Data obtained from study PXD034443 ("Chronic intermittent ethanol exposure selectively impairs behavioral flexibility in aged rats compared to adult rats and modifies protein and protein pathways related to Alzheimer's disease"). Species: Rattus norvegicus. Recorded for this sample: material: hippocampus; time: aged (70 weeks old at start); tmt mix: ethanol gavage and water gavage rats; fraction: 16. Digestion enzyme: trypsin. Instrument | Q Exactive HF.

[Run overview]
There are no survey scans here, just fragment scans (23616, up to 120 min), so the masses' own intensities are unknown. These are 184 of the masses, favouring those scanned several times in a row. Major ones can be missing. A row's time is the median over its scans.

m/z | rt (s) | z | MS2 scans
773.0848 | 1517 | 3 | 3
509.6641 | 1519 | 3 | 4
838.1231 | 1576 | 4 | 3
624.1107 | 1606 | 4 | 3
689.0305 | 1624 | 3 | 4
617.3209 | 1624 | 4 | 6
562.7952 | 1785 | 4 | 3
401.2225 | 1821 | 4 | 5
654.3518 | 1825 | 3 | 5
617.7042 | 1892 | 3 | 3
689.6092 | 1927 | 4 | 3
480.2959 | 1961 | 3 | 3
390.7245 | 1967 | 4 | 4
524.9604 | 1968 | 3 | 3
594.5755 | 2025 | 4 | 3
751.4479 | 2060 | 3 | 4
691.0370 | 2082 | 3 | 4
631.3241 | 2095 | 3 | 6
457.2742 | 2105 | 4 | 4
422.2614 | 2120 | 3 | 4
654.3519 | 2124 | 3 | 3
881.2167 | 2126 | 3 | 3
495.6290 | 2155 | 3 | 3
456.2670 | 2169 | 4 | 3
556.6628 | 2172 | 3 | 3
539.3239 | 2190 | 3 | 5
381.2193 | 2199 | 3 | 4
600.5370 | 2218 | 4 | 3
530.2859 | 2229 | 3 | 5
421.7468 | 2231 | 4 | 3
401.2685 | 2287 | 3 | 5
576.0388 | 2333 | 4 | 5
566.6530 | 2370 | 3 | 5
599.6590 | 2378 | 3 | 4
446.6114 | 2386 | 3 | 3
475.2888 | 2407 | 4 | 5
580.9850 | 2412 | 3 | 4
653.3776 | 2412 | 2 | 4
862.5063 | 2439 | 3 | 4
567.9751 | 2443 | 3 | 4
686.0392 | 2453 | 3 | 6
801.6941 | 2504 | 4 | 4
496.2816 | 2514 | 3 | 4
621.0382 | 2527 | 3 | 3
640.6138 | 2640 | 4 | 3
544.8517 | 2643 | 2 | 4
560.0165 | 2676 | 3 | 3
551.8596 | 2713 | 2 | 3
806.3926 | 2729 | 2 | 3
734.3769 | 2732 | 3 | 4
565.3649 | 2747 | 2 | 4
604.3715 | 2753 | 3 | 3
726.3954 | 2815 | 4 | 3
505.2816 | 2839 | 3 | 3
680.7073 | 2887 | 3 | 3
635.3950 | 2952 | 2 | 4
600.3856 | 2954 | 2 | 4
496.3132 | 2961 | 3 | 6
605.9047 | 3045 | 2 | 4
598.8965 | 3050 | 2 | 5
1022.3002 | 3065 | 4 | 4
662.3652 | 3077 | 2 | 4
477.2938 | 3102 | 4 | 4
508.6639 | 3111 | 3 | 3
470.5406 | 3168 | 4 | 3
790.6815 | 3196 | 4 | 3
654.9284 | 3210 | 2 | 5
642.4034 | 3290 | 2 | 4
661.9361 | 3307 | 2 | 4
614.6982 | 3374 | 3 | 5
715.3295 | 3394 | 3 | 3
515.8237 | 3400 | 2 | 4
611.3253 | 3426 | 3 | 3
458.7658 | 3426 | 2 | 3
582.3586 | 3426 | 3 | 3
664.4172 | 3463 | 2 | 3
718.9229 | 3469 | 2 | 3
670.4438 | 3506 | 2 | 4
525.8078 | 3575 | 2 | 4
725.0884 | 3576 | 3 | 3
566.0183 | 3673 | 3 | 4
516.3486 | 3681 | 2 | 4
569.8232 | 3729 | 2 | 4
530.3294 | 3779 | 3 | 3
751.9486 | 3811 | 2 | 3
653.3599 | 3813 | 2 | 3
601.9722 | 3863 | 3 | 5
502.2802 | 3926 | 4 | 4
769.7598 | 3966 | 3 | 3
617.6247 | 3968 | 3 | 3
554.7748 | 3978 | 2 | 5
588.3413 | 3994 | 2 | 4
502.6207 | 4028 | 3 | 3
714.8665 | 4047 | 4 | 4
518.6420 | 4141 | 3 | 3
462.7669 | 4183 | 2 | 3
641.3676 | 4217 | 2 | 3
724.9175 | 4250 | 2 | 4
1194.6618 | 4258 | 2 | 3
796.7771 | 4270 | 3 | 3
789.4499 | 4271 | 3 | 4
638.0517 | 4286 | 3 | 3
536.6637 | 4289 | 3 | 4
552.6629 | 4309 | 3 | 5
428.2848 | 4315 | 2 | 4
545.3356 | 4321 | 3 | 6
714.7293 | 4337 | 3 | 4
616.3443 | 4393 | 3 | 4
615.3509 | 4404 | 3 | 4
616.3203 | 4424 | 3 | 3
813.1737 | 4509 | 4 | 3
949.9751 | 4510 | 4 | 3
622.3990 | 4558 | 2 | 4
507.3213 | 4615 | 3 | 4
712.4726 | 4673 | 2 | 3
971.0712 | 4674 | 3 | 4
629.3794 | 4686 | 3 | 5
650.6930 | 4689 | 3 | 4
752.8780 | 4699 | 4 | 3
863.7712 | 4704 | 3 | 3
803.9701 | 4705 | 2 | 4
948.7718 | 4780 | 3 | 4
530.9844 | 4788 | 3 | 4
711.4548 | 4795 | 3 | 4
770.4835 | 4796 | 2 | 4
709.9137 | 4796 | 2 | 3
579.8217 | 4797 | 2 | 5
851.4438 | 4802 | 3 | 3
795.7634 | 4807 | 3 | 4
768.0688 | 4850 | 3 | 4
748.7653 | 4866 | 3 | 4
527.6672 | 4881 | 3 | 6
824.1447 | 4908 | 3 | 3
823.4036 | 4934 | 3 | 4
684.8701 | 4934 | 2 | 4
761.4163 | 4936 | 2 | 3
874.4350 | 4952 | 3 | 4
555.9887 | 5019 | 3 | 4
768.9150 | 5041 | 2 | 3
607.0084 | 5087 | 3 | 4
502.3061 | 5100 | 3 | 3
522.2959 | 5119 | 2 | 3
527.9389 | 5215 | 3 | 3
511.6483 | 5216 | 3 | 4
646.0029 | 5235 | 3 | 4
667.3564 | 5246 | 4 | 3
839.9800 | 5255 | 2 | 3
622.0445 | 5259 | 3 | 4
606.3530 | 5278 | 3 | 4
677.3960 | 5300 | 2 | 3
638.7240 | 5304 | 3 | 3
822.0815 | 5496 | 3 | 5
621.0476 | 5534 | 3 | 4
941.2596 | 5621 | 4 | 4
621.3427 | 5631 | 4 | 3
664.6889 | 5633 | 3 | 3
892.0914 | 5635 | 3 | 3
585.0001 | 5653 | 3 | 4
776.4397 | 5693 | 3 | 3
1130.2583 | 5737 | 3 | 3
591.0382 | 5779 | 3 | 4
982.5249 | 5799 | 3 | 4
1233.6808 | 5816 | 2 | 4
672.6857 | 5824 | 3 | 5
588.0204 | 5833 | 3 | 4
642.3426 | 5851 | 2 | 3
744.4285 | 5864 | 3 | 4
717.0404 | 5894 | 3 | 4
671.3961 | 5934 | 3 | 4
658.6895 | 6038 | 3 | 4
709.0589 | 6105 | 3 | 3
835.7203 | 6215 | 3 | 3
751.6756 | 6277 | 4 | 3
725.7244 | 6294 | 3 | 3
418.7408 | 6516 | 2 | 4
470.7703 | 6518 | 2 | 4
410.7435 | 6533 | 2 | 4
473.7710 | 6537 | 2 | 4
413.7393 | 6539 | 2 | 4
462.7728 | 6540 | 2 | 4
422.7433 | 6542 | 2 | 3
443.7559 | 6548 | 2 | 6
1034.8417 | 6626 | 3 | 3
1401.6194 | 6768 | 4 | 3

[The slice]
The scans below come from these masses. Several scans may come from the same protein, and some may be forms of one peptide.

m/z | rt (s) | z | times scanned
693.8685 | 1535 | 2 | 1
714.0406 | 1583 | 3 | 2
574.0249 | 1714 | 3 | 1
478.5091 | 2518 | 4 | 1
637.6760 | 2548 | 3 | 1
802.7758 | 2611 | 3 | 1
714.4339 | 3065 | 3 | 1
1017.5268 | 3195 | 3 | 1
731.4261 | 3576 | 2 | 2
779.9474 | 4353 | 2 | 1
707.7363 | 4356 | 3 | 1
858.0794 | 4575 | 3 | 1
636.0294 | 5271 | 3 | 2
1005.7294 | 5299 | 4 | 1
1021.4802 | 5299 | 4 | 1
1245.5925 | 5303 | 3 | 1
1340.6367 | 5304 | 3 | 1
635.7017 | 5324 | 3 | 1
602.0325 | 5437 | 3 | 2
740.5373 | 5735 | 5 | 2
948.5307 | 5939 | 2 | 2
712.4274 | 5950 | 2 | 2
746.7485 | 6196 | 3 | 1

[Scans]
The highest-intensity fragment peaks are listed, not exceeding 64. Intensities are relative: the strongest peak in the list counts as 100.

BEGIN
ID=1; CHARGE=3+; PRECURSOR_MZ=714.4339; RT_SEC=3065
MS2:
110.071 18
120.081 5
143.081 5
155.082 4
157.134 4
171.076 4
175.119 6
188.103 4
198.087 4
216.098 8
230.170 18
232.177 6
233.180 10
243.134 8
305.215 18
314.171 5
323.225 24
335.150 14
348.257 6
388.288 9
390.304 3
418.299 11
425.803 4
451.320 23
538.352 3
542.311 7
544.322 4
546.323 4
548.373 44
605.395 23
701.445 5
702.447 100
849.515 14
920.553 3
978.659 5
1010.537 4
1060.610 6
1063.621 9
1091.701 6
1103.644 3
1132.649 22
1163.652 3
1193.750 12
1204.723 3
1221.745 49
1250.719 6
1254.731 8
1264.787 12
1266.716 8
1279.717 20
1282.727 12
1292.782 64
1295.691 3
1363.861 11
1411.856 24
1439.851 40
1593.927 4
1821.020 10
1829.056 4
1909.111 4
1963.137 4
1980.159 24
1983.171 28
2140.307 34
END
ID: [+304.2071]-LK[+304.2071]QNEAFPGPK[+304.2071]
Posterior probability: 0.99
Assigned peaks: y1 451.320 | y2 548.373 | y3 605.395 | y4 702.447 | y5 849.515 | y6 920.553 | b1 418.299 | b2^2+ 425.803 | b3 978.659 | b5 1221.745 | b6 1292.782 | b7 1439.851 | b9 1593.927 | b5-NH3 1204.723 | a1 390.304 | a5 1193.750 | a6 1264.787 | a7 1411.856 | int(PG) 155.082 | imm(F) 120.081 | tag ion 305.215

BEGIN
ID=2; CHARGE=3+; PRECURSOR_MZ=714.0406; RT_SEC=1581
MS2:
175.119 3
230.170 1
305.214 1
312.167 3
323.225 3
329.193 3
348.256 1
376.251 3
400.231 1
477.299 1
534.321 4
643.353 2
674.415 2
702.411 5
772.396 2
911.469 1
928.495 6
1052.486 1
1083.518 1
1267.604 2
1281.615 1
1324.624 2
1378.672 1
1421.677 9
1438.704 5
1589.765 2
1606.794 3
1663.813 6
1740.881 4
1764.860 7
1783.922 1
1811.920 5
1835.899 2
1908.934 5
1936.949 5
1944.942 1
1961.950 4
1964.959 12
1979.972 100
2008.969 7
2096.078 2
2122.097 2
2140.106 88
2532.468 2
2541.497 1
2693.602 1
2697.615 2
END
ID: [+304.2071]-ATGPAPGPSGDRETAAAPGR
Posterior probability: 0.99
Assigned peaks: y1 175.119 | y3 329.193 | y4 400.231 | y7 643.353 | y8 772.396 | y9 928.495 | y15 1438.704 | y17 1606.794 | y18 1663.813 | y19 1764.860 | b1 376.251 | b2 477.299 | b3 534.321 | b5 702.411 | b16 1740.881 | b17 1811.920 | y3-NH3 312.167 | y9-NH3 911.469 | y11-NH3 1083.518 | y13-NH3 1267.604 | y14-NH3 1324.624 | y15-NH3 1421.677 | y17-NH3 1589.765 | a1 348.256 | a5 674.415 | a17 1783.922 | precursor 2140.106 | tag ion 305.214

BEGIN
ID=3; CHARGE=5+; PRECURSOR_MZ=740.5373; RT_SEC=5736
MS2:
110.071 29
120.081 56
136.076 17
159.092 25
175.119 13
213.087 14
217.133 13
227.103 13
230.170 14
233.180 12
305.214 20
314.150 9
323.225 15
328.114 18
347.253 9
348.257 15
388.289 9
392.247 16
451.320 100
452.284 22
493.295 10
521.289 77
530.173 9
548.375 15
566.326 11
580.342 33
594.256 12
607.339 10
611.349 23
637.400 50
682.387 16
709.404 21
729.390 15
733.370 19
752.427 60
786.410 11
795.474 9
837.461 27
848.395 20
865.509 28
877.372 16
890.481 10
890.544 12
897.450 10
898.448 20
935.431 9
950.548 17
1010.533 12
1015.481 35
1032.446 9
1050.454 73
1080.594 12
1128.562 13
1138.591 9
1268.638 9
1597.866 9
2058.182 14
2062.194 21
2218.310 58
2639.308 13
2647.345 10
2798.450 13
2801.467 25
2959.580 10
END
ID: [+304.2071]-SEPDDSDPFSFDGPEIMGC[+57.0215]TGC[+57.0215]QIDWK[+304.2071]
Posterior probability: 0.90
Assigned peaks: y1 451.320 | y2 637.400 | y3 752.427 | y4 865.509 | b1 392.247 | b2 521.289 | b4 733.370 | b5 848.395 | b6 935.431 | b7 1050.454 | b7-H2O 1032.446 | a2 493.295 | int(PD) 213.087 | int(EP) 227.103 | int(PDD) 328.114 | int(PDDSD) 530.173 | int(PFSFD) 594.256 | imm(F) 120.081 | imm(W) 159.092 | tag ion 305.214

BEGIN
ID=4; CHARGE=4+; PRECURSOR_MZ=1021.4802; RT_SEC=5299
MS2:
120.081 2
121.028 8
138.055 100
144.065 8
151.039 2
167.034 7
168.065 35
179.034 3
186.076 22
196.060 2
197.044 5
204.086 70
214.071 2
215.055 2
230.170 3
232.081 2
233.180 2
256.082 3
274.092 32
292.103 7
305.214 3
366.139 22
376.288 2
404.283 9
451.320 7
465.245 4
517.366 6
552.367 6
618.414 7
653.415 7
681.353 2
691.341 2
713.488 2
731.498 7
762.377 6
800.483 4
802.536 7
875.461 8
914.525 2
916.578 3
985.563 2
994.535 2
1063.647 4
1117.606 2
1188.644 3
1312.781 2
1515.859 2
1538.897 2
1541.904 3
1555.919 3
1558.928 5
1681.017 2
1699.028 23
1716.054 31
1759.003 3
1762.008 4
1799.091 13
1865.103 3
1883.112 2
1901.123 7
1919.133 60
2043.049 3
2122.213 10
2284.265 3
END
ID: [+304.2071]-VLTLAN[+2366.8253]FTTK[+304.2071]
Posterior probability: 0.90
Assigned peaks: y1 451.320 | y2 552.367 | y3 653.415 | y4 800.483 | y5 914.525 | y6 985.563 | y9 1312.781 | b1 404.283 | b2 517.366 | b3 618.414 | b4 731.498 | b5 802.536 | b6 916.578 | b7 1063.647 | b4-H2O 713.488 | a1 376.288 | HexNAc fragment 138.055 | HexNAc fragment 144.065 | HexNAc-2H2O 168.065 | HexNAc-H2O 186.076 | HexNAc 204.086 | NeuAc-H2O 274.092 | NeuAc 292.103 | HexHexNAc 366.139 | Y0 1716.054 | Y1 1919.133 | Y2 2122.213 | Y3 2284.265 | imm(F) 120.081 | tag ion 305.214

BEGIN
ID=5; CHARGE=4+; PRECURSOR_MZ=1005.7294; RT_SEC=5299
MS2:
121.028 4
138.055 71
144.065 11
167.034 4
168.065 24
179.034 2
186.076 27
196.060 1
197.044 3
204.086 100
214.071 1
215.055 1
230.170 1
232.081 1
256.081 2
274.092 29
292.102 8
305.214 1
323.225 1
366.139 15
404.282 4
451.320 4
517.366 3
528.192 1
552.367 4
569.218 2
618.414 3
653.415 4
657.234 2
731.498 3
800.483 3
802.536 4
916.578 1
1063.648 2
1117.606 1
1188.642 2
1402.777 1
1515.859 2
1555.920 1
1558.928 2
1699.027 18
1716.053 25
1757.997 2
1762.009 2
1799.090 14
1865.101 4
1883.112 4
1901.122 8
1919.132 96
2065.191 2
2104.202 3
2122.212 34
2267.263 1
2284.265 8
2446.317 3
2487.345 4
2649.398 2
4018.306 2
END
ID: [+304.2071]-VLTLAN[+2303.8409]FTTK[+304.2071]
Posterior probability: 0.90
Assigned peaks: y1 451.320 | y2 552.367 | y3 653.415 | y4 800.483 | b1 404.282 | b2 517.366 | b3 618.414 | b4 731.498 | b5 802.536 | b6 916.578 | b7 1063.648 | HexNAc fragment 138.055 | HexNAc fragment 144.065 | HexNAc-2H2O 168.065 | HexNAc-H2O 186.076 | HexNAc 204.086 | NeuAc-H2O 274.092 | NeuAc 292.102 | HexHexNAc 366.139 | Hex2HexNAc 528.192 | HexHexNAcNeuAc 657.234 | Y0 1716.053 | Y1 1919.132 | Y1+Fuc 2065.191 | Y2 2122.212 | Y3 2284.265 | Y4 2446.317 | tag ion 305.214

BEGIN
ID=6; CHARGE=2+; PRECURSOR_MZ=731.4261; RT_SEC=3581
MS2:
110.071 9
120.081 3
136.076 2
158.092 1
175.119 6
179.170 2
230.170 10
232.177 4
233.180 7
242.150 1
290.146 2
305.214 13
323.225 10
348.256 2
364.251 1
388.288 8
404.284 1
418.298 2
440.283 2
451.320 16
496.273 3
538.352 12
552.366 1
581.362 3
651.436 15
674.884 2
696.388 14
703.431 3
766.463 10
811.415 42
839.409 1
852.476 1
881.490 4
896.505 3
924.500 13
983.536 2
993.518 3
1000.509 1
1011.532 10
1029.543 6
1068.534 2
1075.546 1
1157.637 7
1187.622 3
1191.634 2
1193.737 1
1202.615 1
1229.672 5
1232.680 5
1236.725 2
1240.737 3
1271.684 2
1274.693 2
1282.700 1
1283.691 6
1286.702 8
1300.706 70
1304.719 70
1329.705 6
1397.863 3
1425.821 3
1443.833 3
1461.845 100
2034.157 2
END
ID: [+304.2071]-IDYDLSK[+304.2071]
Posterior probability: 0.55
Competing matches: [+304.2071]-IDYDSLK[+304.2071] 0.10; [+304.2071]-IYDDSLK[+304.2071] 0.05; something else 0.30
These differ by one swap of neighbours.
Assigned peaks, taking the likeliest candidate: y1 451.320 | y2 538.352 | y3 651.436 | y4 766.463 | b1 418.298 | b3 696.388 | b4 811.415 | b5 924.500 | b6 1011.532 | b6-H2O 993.518 | a5 896.505 | a6 983.536 | precursor 1461.845 | imm(Y) 136.076 | tag ion 305.214

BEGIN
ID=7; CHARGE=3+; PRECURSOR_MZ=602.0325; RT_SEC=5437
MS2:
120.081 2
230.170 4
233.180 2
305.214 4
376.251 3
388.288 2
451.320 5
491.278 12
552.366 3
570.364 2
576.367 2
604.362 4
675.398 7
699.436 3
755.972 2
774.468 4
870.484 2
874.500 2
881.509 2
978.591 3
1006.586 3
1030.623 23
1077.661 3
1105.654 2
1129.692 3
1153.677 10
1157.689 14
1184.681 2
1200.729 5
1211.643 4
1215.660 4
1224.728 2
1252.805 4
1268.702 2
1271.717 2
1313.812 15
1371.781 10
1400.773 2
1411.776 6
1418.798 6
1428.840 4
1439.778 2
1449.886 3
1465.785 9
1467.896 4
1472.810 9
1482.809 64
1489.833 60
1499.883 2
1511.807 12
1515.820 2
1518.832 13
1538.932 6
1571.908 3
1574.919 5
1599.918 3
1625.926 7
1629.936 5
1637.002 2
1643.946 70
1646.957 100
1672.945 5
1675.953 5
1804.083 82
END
ID: no reliable match

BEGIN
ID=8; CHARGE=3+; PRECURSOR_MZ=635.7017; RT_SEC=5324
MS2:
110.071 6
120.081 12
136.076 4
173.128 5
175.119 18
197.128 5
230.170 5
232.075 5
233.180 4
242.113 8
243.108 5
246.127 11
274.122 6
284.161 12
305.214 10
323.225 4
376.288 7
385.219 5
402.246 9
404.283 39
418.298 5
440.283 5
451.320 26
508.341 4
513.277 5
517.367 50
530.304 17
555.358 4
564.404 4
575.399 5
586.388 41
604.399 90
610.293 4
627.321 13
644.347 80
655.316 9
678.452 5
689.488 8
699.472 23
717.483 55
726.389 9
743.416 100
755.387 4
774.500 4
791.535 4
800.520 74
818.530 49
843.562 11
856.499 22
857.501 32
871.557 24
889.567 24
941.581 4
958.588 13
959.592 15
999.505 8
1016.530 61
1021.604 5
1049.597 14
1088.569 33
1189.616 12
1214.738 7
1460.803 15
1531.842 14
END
ID: [+304.2071]-VISLTAC[+57.0215]LVNQNLR
Posterior probability: 0.99
Assigned peaks: y1 175.119 | y3 402.246 | y4 530.304 | y5 644.347 | y6 743.416 | y7 856.499 | y8 1016.530 | b1 404.283 | b2 517.367 | b3 604.399 | b4 717.483 | b5 818.530 | b6 889.567 | b7 1049.597 | y3-NH3 385.219 | y4-NH3 513.277 | y5-NH3 627.321 | y6-NH3 726.389 | y8-NH3 999.505 | b3-H2O 586.388 | b4-H2O 699.472 | b5-H2O 800.520 | b6-H2O 871.557 | a1 376.288 | a4 689.488 | a7 1021.604 | int(AC[+57.0215]) 232.075 | int(NQ) 243.108 | int(C[+57.0215]L-CO) 246.127 | int(C[+57.0215]L) 274.122 | tag ion 305.214

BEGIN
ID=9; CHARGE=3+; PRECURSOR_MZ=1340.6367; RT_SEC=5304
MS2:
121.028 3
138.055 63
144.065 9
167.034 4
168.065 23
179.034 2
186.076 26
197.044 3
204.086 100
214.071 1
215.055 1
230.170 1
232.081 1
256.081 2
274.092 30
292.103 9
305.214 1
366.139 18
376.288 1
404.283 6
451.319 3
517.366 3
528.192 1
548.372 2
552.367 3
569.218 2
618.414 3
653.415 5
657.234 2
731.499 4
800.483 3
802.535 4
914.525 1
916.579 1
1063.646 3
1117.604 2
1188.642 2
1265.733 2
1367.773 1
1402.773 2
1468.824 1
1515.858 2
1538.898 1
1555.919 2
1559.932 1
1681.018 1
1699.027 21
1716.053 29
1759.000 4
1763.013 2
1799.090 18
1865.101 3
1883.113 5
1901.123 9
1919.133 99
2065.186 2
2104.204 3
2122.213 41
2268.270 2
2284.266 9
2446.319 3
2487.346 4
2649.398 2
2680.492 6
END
ID: [+304.2071]-VLTLAN[+2303.8409]FTTK[+304.2071]
Posterior probability: 0.90
Assigned peaks: y1 451.319 | y2 552.367 | y3 653.415 | y4 800.483 | y5 914.525 | b1 404.283 | b2 517.366 | b3 618.414 | b4 731.499 | b5 802.535 | b6 916.579 | b7 1063.646 | b9 1265.733 | a1 376.288 | HexNAc fragment 138.055 | HexNAc fragment 144.065 | HexNAc-2H2O 168.065 | HexNAc-H2O 186.076 | HexNAc 204.086 | NeuAc-H2O 274.092 | NeuAc 292.103 | HexHexNAc 366.139 | Hex2HexNAc 528.192 | HexHexNAcNeuAc 657.234 | Y0 1716.053 | Y1 1919.133 | Y1+Fuc 2065.186 | Y2 2122.213 | Y2+Fuc 2268.270 | Y3 2284.266 | Y4 2446.319 | tag ion 305.214

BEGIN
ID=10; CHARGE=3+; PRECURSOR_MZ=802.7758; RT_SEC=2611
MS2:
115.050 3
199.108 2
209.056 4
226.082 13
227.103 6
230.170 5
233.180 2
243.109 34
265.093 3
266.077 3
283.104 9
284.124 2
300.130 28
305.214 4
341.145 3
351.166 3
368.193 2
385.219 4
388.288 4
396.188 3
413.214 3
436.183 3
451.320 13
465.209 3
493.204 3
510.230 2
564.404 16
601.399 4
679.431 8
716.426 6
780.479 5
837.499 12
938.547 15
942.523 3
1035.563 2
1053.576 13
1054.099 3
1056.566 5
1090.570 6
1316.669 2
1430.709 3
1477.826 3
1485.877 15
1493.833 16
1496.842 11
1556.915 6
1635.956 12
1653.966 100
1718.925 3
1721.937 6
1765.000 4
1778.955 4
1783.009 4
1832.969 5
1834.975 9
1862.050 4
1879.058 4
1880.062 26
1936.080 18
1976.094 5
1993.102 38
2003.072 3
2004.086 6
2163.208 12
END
ID: NQGLGGPEPAK[+304.2071]DTGTDLK[+304.2071]
Posterior probability: 0.99
Assigned peaks: y1 451.320 | y2 564.404 | y3 679.431 | y4 780.479 | y5 837.499 | y6 938.547 | y7 1053.576 | y8 1485.877 | y9 1556.915 | y10 1653.966 | y11 1783.009 | y12 1880.062 | y15^2+ 1054.099 | b2 243.109 | b3 300.130 | b4 413.214 | y7-H2O 1035.563 | y10-H2O 1635.956 | y11-H2O 1765.000 | y12-H2O 1862.050 | y14-H2O 1976.094 | b2-NH3 226.082 | b3-NH3 283.104 | b4-NH3 396.188 | b6-NH3 510.230 | a4 385.219 | int(GG) 115.050 | int(PE-CO) 199.108 | int(PE) 227.103 | int(GPE) 284.124 | int(GGPE) 341.145 | int(PAK[+304.2071]) 601.399 | int(PAK[+304.2071]D) 716.426 | int(PEPAK[+304.2071]D) 942.523 | tag ion 305.214

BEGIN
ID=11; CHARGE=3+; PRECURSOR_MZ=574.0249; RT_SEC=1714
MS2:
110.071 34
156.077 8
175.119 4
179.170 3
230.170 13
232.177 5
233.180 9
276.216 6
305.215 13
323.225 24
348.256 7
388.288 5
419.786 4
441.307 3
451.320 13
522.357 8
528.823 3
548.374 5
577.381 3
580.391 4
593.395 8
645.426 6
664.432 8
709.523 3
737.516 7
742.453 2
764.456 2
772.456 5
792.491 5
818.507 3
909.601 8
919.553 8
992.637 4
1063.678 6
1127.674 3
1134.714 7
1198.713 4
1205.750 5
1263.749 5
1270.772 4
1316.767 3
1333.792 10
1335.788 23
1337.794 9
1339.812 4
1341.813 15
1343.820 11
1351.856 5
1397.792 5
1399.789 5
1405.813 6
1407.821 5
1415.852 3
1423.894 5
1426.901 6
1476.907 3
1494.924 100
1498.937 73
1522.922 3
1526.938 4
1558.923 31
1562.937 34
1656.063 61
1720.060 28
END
ID: [+304.2071]-K[+304.2071]TAM[+15.9949]AAAK[+304.2071]
Posterior probability: 0.90
Assigned peaks: y1 451.320 | y2 522.357 | y3 593.395 | y4 664.432 | b1 737.516 | b2^2+ 419.786 | b3 909.601 | b4^2+ 528.823 | b5 1127.674 | b6 1198.713 | y6-CH4SO 818.507 | y7-CH4SO 919.553 | b4-CH4SO 992.637 | b5-CH4SO 1063.678 | b6-CH4SO 1134.714 | b7-CH4SO 1205.750 | a1 709.523 | precursor 1720.060 | tag ion 305.215

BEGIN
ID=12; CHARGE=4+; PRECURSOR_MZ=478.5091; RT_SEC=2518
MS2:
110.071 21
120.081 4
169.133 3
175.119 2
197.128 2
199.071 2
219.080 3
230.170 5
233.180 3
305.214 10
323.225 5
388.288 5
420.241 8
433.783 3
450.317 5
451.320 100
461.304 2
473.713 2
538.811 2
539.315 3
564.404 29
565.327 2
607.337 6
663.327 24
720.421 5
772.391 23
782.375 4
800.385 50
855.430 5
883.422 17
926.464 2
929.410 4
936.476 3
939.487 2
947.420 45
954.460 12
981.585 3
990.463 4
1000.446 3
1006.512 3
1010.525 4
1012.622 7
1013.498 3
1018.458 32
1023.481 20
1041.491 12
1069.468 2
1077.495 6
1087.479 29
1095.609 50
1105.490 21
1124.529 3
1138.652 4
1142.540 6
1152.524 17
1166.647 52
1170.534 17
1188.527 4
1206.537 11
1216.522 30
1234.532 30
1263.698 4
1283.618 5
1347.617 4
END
ID: [+304.2071]-DQDHM[+15.9949]ASELLK[+304.2071]
Posterior probability: 0.99
Assigned peaks: y1 451.320 | y2 564.404 | b1 420.241 | b3 663.327 | b4 800.385 | b5 947.420 | b6 1018.458 | b7 1105.490 | b8 1234.532 | b9 1347.617 | b4-H2O 782.375 | b5-CH4SO 883.422 | b5-H2O 929.410 | b6-CH4SO 954.460 | b6-H2O 1000.446 | b7-CH4SO 1041.491 | b7-H2O 1087.479 | b8-CH4SO 1170.534 | b8-H2O 1216.522 | b9-CH4SO 1283.618 | a4 772.391 | a6 990.463 | a7 1077.495 | a8 1206.537 | int(M[+15.9949]A) 219.080 | imm(H) 110.071 | tag ion 305.214

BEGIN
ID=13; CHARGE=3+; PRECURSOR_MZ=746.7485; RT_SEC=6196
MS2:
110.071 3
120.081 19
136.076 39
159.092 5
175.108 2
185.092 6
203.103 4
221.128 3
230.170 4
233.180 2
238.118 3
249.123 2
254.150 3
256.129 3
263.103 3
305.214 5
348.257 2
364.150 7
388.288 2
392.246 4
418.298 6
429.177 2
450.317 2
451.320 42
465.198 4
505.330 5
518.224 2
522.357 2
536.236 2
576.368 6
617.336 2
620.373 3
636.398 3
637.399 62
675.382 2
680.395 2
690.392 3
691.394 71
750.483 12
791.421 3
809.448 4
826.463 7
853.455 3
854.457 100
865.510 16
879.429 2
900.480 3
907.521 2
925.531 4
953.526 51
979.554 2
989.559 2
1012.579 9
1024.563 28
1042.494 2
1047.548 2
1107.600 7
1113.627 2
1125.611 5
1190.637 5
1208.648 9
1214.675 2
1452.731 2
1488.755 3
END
ID: [+304.2071]-SIADYVATTFDIWK[+304.2071]
Posterior probability: 0.99
Assigned peaks: y1 451.320 | y2 637.399 | y3 750.483 | y4 865.510 | y5 1012.579 | y6 1113.627 | y7 1214.675 | b1 392.246 | b2 505.330 | b3 576.368 | b4 691.394 | b5 854.457 | b6 953.526 | b7 1024.563 | b8 1125.611 | b11 1488.755 | y2-NH3 620.373 | b8-H2O 1107.600 | b9-H2O 1208.648 | a5 826.463 | a6 925.531 | int(TT-CO) 175.108 | int(TT-H2O) 185.092 | int(TT) 203.103 | int(TF-CO) 221.128 | int(TF) 249.123 | int(FD) 263.103 | int(TFD) 364.150 | int(TTFD) 465.198 | imm(F) 120.081 | imm(Y) 136.076 | imm(W) 159.092 | tag ion 305.214

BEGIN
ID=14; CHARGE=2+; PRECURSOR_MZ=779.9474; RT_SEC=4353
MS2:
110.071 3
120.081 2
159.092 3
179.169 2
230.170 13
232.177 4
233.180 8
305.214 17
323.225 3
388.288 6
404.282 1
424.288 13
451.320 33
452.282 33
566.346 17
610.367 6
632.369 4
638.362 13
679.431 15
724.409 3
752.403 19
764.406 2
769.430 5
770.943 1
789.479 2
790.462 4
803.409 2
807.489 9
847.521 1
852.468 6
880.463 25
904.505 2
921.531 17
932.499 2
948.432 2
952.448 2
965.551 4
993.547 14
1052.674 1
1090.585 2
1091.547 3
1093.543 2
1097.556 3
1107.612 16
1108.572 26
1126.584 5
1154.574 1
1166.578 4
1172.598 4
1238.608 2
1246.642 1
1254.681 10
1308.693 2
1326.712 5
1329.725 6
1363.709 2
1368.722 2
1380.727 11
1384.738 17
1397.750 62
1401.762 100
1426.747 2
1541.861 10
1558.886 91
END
ID: [+304.2071]-FWNQLDK[+304.2071]
Posterior probability: 0.99
Assigned peaks: y1 451.320 | y2 566.346 | y3 679.431 | y4 807.489 | y5 921.531 | y6 1107.612 | b1 452.282 | b2 638.362 | b3 752.403 | b4 880.463 | b5 993.547 | b6 1108.572 | y4-H2O 789.479 | y4-NH3 790.462 | y5-NH3 904.505 | b6-NH3 1091.547 | a1 424.288 | a2 610.367 | a3 724.409 | a4 852.468 | a5 965.551 | precursor-H2O^2+ 770.943 | precursor 1558.886 | imm(F) 120.081 | imm(W) 159.092 | tag ion 305.214

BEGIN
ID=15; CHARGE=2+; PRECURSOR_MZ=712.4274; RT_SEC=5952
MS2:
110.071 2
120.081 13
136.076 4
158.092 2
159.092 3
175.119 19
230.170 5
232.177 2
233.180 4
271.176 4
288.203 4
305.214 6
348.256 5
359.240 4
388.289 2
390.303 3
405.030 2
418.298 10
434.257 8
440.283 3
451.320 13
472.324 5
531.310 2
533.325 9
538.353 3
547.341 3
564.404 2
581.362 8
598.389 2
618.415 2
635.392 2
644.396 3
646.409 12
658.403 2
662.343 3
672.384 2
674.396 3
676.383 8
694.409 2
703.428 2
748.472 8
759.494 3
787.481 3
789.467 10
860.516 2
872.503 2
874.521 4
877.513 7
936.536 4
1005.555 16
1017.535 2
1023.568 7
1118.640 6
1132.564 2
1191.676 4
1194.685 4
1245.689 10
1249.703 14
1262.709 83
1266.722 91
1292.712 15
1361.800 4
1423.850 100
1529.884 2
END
ID: [+304.2071]-IEELFSIIR
Posterior probability: 0.99
Assigned peaks: y1 175.119 | y2 288.203 | y5 635.392 | y6 748.472 | y7 877.513 | b1 418.298 | b2 547.341 | b3 676.383 | b4 789.467 | b5 936.536 | b6 1023.568 | y1-NH3 158.092 | y2-NH3 271.176 | b6-H2O 1005.555 | b7-H2O 1118.640 | a1 390.303 | precursor-H2O^2+ 703.428 | precursor 1423.850 | imm(F) 120.081 | tag ion 305.214

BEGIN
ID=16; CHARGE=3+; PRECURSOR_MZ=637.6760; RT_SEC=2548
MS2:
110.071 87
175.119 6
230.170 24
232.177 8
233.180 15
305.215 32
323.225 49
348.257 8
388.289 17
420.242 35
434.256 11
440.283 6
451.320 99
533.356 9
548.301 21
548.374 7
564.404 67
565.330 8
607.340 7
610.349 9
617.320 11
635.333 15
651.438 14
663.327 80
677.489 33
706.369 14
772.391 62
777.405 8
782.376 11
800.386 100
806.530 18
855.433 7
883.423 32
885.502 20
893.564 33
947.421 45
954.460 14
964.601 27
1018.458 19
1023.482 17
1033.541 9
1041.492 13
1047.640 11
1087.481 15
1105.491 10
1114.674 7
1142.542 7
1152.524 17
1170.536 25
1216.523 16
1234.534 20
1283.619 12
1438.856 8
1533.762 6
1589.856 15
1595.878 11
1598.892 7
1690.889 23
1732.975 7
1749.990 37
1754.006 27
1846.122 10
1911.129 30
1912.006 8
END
The same neutral mass as scan 12, at another charge. The peaks in common include that scan's b3, b4, b5, b6, b7, b8, y1 and y2.
ID: [+304.2071]-DQDHM[+15.9949]ASELLK[+304.2071]
Posterior probability: 0.99
Assigned peaks: y1 451.320 | y2 564.404 | y3 677.489 | y4 806.530 | y5 893.564 | y6 964.601 | b1 420.242 | b2 548.301 | b3 663.327 | b4 800.386 | b5 947.421 | b6 1018.458 | b7 1105.491 | b8 1234.534 | y7-CH4SO 1047.640 | b4-H2O 782.376 | b5-CH4SO 883.423 | b6-CH4SO 954.460 | b7-CH4SO 1041.492 | b7-H2O 1087.481 | b8-CH4SO 1170.536 | b8-H2O 1216.523 | b9-CH4SO 1283.619 | a3 635.333 | a4 772.391 | imm(H) 110.071 | tag ion 305.215

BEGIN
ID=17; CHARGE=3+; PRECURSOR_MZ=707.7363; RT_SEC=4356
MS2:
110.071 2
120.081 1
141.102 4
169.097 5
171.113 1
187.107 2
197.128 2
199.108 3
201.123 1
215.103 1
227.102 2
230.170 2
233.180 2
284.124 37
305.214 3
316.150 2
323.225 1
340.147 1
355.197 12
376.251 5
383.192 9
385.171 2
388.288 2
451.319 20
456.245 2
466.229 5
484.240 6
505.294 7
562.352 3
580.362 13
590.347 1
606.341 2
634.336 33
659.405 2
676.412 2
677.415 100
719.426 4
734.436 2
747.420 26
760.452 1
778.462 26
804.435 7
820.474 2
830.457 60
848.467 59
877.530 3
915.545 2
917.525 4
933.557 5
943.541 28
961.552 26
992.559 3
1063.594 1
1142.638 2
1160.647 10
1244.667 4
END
ID: [+304.2071]-AEEITIPADVTPEK[+304.2071]
Posterior probability: 0.99
Assigned peaks: y1 451.319 | y2 580.362 | y3 677.415 | y4 778.462 | y5 877.530 | y6 992.559 | y7 1063.594 | y8 1160.647 | b1 376.251 | b2 505.294 | b3 634.336 | b4 747.420 | b5 848.467 | b6 961.552 | b9 1244.667 | y2-H2O 562.352 | y3-H2O 659.405 | y4-H2O 760.452 | y8-H2O 1142.638 | b5-H2O 830.457 | b6-H2O 943.541 | a3 606.341 | a4 719.426 | a5 820.474 | a6 933.557 | int(PA-CO) 141.102 | int(PA) 169.097 | int(TP-CO) 171.113 | int(DV-CO) 187.107 | int(TP) 199.108 | int(VT) 201.123 | int(DV) 215.103 | int(PE) 227.102 | int(PAD) 284.124 | int(DVT) 316.150 | int(PADV) 383.192 | int(PADVT) 484.240 | tag ion 305.214

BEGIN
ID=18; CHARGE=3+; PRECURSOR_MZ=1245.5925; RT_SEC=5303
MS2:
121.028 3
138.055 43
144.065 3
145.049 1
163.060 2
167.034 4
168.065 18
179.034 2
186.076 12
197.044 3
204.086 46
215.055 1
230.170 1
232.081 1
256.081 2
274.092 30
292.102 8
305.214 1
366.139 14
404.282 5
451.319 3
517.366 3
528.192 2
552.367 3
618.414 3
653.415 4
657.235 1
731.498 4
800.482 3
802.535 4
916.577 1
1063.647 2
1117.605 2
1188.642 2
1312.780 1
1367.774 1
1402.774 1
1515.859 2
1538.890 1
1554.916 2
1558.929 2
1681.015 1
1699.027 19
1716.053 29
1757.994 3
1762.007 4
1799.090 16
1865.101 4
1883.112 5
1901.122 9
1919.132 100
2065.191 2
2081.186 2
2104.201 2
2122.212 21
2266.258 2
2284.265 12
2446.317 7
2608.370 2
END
ID: [+304.2071]-VLTLAN[+2018.7084]FTTK[+304.2071]
Posterior probability: 0.90
Assigned peaks: y1 451.319 | y2 552.367 | y3 653.415 | y4 800.482 | y9 1312.780 | b1 404.282 | b2 517.366 | b3 618.414 | b4 731.498 | b5 802.535 | b6 916.577 | b7 1063.647 | HexNAc fragment 138.055 | HexNAc fragment 144.065 | HexNAc-2H2O 168.065 | HexNAc-H2O 186.076 | HexNAc 204.086 | NeuAc-H2O 274.092 | NeuAc 292.102 | HexHexNAc 366.139 | Hex2HexNAc 528.192 | HexHexNAcNeuAc 657.235 | Y0 1716.053 | Y1 1919.132 | Y1+Fuc 2065.191 | Y2 2122.212 | Y3 2284.265 | Y4 2446.317 | Y5 2608.370 | tag ion 305.214

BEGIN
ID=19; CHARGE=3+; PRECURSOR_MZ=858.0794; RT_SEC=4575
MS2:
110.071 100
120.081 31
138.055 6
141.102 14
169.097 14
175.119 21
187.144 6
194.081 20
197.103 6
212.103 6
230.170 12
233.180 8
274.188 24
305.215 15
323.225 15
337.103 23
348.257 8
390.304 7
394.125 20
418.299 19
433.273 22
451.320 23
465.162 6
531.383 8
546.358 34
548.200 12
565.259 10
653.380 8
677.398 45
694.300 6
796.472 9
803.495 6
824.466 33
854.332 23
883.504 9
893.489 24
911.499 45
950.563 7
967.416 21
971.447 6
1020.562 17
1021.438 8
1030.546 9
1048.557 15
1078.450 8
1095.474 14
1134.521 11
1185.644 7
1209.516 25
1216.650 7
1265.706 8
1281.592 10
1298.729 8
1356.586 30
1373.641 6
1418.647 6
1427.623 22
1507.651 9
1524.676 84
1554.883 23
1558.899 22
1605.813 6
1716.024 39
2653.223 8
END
ID: [+304.2071]-QLMFSHPAFNQLC[+57.0215]EQMMR
Posterior probability: 0.99
Assigned peaks: y1 175.119 | y4 565.259 | y5 694.300 | y6 854.332 | y7 967.416 | y8 1095.474 | y9 1209.516 | y10 1356.586 | y11 1427.623 | y12 1524.676 | b1 433.273 | b2 546.358 | b3 677.398 | b4 824.466 | b5 911.499 | b6 1048.557 | b8 1216.650 | b11 1605.813 | y8-NH3 1078.450 | y12-NH3 1507.651 | b5-H2O 893.489 | b6-H2O 1030.546 | a4 796.472 | a5 883.504 | a6 1020.562 | int(PA-CO) 141.102 | int(PA) 169.097 | imm(H) 110.071 | imm(F) 120.081 | tag ion 305.215

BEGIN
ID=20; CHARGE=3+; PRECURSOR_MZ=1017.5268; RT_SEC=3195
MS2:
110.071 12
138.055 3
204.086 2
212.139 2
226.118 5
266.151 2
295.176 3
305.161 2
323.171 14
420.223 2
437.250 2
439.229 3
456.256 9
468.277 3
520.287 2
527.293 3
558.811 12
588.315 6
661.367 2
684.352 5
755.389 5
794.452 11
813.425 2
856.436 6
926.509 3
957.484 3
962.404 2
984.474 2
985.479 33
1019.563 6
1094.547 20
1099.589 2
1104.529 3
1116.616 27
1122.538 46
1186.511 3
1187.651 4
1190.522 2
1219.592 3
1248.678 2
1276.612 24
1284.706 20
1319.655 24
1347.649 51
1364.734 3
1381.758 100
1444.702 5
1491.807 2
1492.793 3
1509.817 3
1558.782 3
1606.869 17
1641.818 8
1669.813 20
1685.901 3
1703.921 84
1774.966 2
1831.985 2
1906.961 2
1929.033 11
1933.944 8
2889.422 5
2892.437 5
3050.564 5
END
ID: [+304.2071]-YSEATEHPGAPPQPPAPPQPGLAPPSR
Posterior probability: 0.99
Assigned peaks: y4 456.256 | y5 527.293 | y8 794.452 | y10 1019.563 | y11 1116.616 | y11^2+ 558.811 | y12 1187.651 | y13 1284.706 | y14 1381.758 | y15 1509.817 | y16 1606.869 | y17 1703.921 | y18 1774.966 | y19 1831.985 | y20 1929.033 | b1 468.277 | b3 684.352 | b4 755.389 | b5 856.436 | b6 985.479 | b7 1122.538 | b8 1219.592 | b9 1276.612 | b10 1347.649 | b11 1444.702 | b13 1669.813 | y4-NH3 439.229 | y11-NH3 1099.589 | y14-NH3 1364.734 | y15-H2O 1491.807 | y15-NH3 1492.793 | y17-H2O 1685.901 | b7-H2O 1104.529 | a6 957.484 | a7 1094.547 | a10 1319.655 | a13 1641.818 | precursor 3050.564 | int(PQ) 226.118 | int(APP) 266.151 | int(PPQ) 323.171 | int(PPQP) 420.223 | int(PPQPPA) 588.315 | imm(H) 110.071

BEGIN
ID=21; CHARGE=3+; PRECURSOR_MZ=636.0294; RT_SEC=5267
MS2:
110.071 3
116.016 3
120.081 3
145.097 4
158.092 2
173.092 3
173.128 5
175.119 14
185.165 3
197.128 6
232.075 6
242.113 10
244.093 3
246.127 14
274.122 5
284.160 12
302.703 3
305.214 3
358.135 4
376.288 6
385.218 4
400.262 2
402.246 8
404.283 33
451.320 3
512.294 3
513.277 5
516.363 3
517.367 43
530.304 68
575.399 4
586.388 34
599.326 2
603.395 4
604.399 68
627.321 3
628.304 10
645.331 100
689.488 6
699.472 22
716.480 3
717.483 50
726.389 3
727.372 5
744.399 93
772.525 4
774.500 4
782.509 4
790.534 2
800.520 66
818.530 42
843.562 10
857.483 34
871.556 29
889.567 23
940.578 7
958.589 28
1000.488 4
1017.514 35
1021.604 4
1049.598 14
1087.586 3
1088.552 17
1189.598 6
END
Relative to scan 8, the neutral mass is about 0.98 Da heavier. The peaks in common include scan 8's b3, b4, b5, b6, b7, y1, y3 and y4. Moved by the same mass: that scan's y5 to 645.331, y6 to 744.399, y7 to 857.483, y8 to 1017.514.
ID: [+304.2071]-VISLTAC[+57.0215]LVN[+0.9840]QNLR
Posterior probability: 0.99
Assigned peaks: y1 175.119 | y3 402.246 | y4 530.304 | y5 645.331 | y6 744.399 | y7 857.483 | y8 1017.514 | y9 1088.552 | y10 1189.598 | b1 404.283 | b2 517.367 | b3 604.399 | b4 717.483 | b5 818.530 | b6 889.567 | b7 1049.598 | y1-NH3 158.092 | y3-NH3 385.218 | y4-H2O 512.294 | y4-NH3 513.277 | y5-NH3 628.304 | y6-NH3 727.372 | y8-NH3 1000.488 | b3-H2O 586.388 | b4-H2O 699.472 | b5-H2O 800.520 | b6-H2O 871.556 | a1 376.288 | a4 689.488 | a5 790.534 | a7 1021.604 | int(TA-CO) 145.097 | int(TA) 173.092 | int(AC[+57.0215]) 232.075 | int(N[+0.9840]Q) 244.093 | int(C[+57.0215]L-CO) 246.127 | int(C[+57.0215]L) 274.122 | int(N[+0.9840]QN) 358.135 | tag ion 305.214

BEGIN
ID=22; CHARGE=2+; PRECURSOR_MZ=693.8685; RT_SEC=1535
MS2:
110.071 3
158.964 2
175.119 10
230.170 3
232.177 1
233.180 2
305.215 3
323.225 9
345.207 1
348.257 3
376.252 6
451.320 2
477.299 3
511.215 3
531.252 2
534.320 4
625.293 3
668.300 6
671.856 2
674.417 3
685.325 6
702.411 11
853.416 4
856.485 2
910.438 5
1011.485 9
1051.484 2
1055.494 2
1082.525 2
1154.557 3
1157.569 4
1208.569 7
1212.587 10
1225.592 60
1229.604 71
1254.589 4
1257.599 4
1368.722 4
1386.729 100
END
Compared with scan 2, this peptide measures about 753.38 Da lighter. Shared peaks include scan 2's b1, b2, b3, b5 and y1. Shifted by that mass: that scan's y15 to 685.325 (y7 here), y17 to 853.416 (y9 here), y18 to 910.438 (y10 here), y19 to 1011.485 (y11 here).
ID: [+304.2071]-ATGPAPGPSGDR
Posterior probability: 0.99
Assigned peaks: y1 175.119 | y5 531.252 | y7 685.325 | y9 853.416 | y10 910.438 | y11 1011.485 | b1 376.252 | b2 477.299 | b3 534.320 | b5 702.411 | b7 856.485 | y7-NH3 668.300 | a1 348.257 | a5 674.417 | precursor 1386.729 | tag ion 305.215

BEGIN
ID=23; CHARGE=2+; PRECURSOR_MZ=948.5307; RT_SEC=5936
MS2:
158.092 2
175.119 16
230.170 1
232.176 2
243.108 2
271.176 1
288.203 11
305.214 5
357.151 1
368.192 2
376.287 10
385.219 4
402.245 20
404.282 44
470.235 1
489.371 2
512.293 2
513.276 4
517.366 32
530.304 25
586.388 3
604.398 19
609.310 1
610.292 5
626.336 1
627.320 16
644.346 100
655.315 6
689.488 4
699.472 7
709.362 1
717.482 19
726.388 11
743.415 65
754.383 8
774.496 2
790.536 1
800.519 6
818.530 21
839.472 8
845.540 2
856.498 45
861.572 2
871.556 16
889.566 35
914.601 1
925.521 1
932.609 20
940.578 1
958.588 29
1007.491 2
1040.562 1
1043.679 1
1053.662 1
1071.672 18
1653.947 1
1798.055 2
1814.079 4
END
Compared with scan 8, the neutral mass is about 9.04 Da lighter. Recurring here: that scan's b5, b6, y1, y3, y4, y5, y6 and y7. Shifted by that mass: scan 8's b7 to 1040.562, y8 to 1007.491.
ID: [+304.2071]-VISLTAC[+47.9847]LVNQNLR
Posterior probability: 0.90
Assigned peaks: y1 175.119 | y2 288.203 | y3 402.245 | y4 530.304 | y5 644.346 | y6 743.415 | y7 856.498 | y8 1007.491 | b1 404.282 | b2 517.366 | b3 604.398 | b4 717.482 | b5 818.530 | b6 889.566 | b7 1040.562 | y1-NH3 158.092 | y2-NH3 271.176 | y3-NH3 385.219 | y4-H2O 512.293 | y4-NH3 513.276 | y5-NH3 627.320 | y6-NH3 726.388 | y7-NH3 839.472 | b3-H2O 586.388 | b4-H2O 699.472 | b5-H2O 800.519 | b6-H2O 871.556 | a1 376.287 | a2 489.371 | a4 689.488 | a5 790.536 | a6 861.572 | int(NQ) 243.108 | int(NQN) 357.151 | int(NQNL) 470.235 | tag ion 305.214

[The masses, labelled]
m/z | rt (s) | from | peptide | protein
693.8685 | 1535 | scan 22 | [+304.2071]-ATGPAPGPSGDR | Map6
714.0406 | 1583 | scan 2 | [+304.2071]-ATGPAPGPSGDRETAAAPGR | Map6
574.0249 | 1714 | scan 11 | [+304.2071]-K[+304.2071]TAM[+15.9949]AAAK[+304.2071] | Rpl24
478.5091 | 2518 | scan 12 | [+304.2071]-DQDHM[+15.9949]ASELLK[+304.2071] | Map6
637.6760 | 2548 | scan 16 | [+304.2071]-DQDHM[+15.9949]ASELLK[+304.2071] | Map6
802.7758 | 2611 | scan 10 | NQGLGGPEPAK[+304.2071]DTGTDLK[+304.2071] | Map6
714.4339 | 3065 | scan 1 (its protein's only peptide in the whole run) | [+304.2071]-LK[+304.2071]QNEAFPGPK[+304.2071] | Atg2a (rests on one peptide)
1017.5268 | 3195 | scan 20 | [+304.2071]-YSEATEHPGAPPQPPAPPQPGLAPPSR | Map6
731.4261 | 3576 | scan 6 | [+304.2071]-IDYDLSK[+304.2071] (uncertain) | -
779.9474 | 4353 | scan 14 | [+304.2071]-FWNQLDK[+304.2071] | Map6
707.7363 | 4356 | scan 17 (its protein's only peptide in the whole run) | [+304.2071]-AEEITIPADVTPEK[+304.2071] | Rhot2 (rests on one peptide)
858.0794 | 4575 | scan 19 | [+304.2071]-QLMFSHPAFNQLC[+57.0215]EQMMR | Fastkd2
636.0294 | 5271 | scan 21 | [+304.2071]-VISLTAC[+57.0215]LVN[+0.9840]QNLR | Thy1
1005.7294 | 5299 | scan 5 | [+304.2071]-VLTLAN[+2303.8409]FTTK[+304.2071] | Thy1
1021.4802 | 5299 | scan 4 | [+304.2071]-VLTLAN[+2366.8253]FTTK[+304.2071] | Thy1
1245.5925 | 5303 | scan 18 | [+304.2071]-VLTLAN[+2018.7084]FTTK[+304.2071] | Thy1
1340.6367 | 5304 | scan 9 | [+304.2071]-VLTLAN[+2303.8409]FTTK[+304.2071] | Thy1
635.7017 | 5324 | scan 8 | [+304.2071]-VISLTAC[+57.0215]LVNQNLR | Thy1
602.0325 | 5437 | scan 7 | unknown | -
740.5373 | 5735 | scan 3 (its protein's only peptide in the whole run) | [+304.2071]-SEPDDSDPFSFDGPEIMGC[+57.0215]TGC[+57.0215]QIDWK[+304.2071] | Nap1l1 (rests on one peptide)
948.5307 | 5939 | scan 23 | [+304.2071]-VISLTAC[+47.9847]LVNQNLR | Thy1
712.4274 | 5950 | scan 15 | [+304.2071]-IEELFSIIR | Anapc2
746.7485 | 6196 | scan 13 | [+304.2071]-SIADYVATTFDIWK[+304.2071] | Fastkd2

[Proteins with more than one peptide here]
- Scans 2, 10, 12, 14, 16, 20 and 22: 6 peptides of Microtubule-associated protein 6 (Map6, Q63560). These scans cover residues 15-21, 33-59, 78-97, 712-722 and 813-830 of its 952 residues.
- Scans 4, 5, 8, 9, 18, 21 and 23: 2 peptides of Thy-1 membrane glycoprotein (Thy1, P01830). These scans cover residues 22-35 and 88-97 of its 161 residues.
- Scans 13 and 19: 2 peptides of FAST kinase domain-containing protein 2, mitochondrial (Fastkd2, Q5M7V7). These scans cover residues 191-208 and 378-391 of its 679 residues.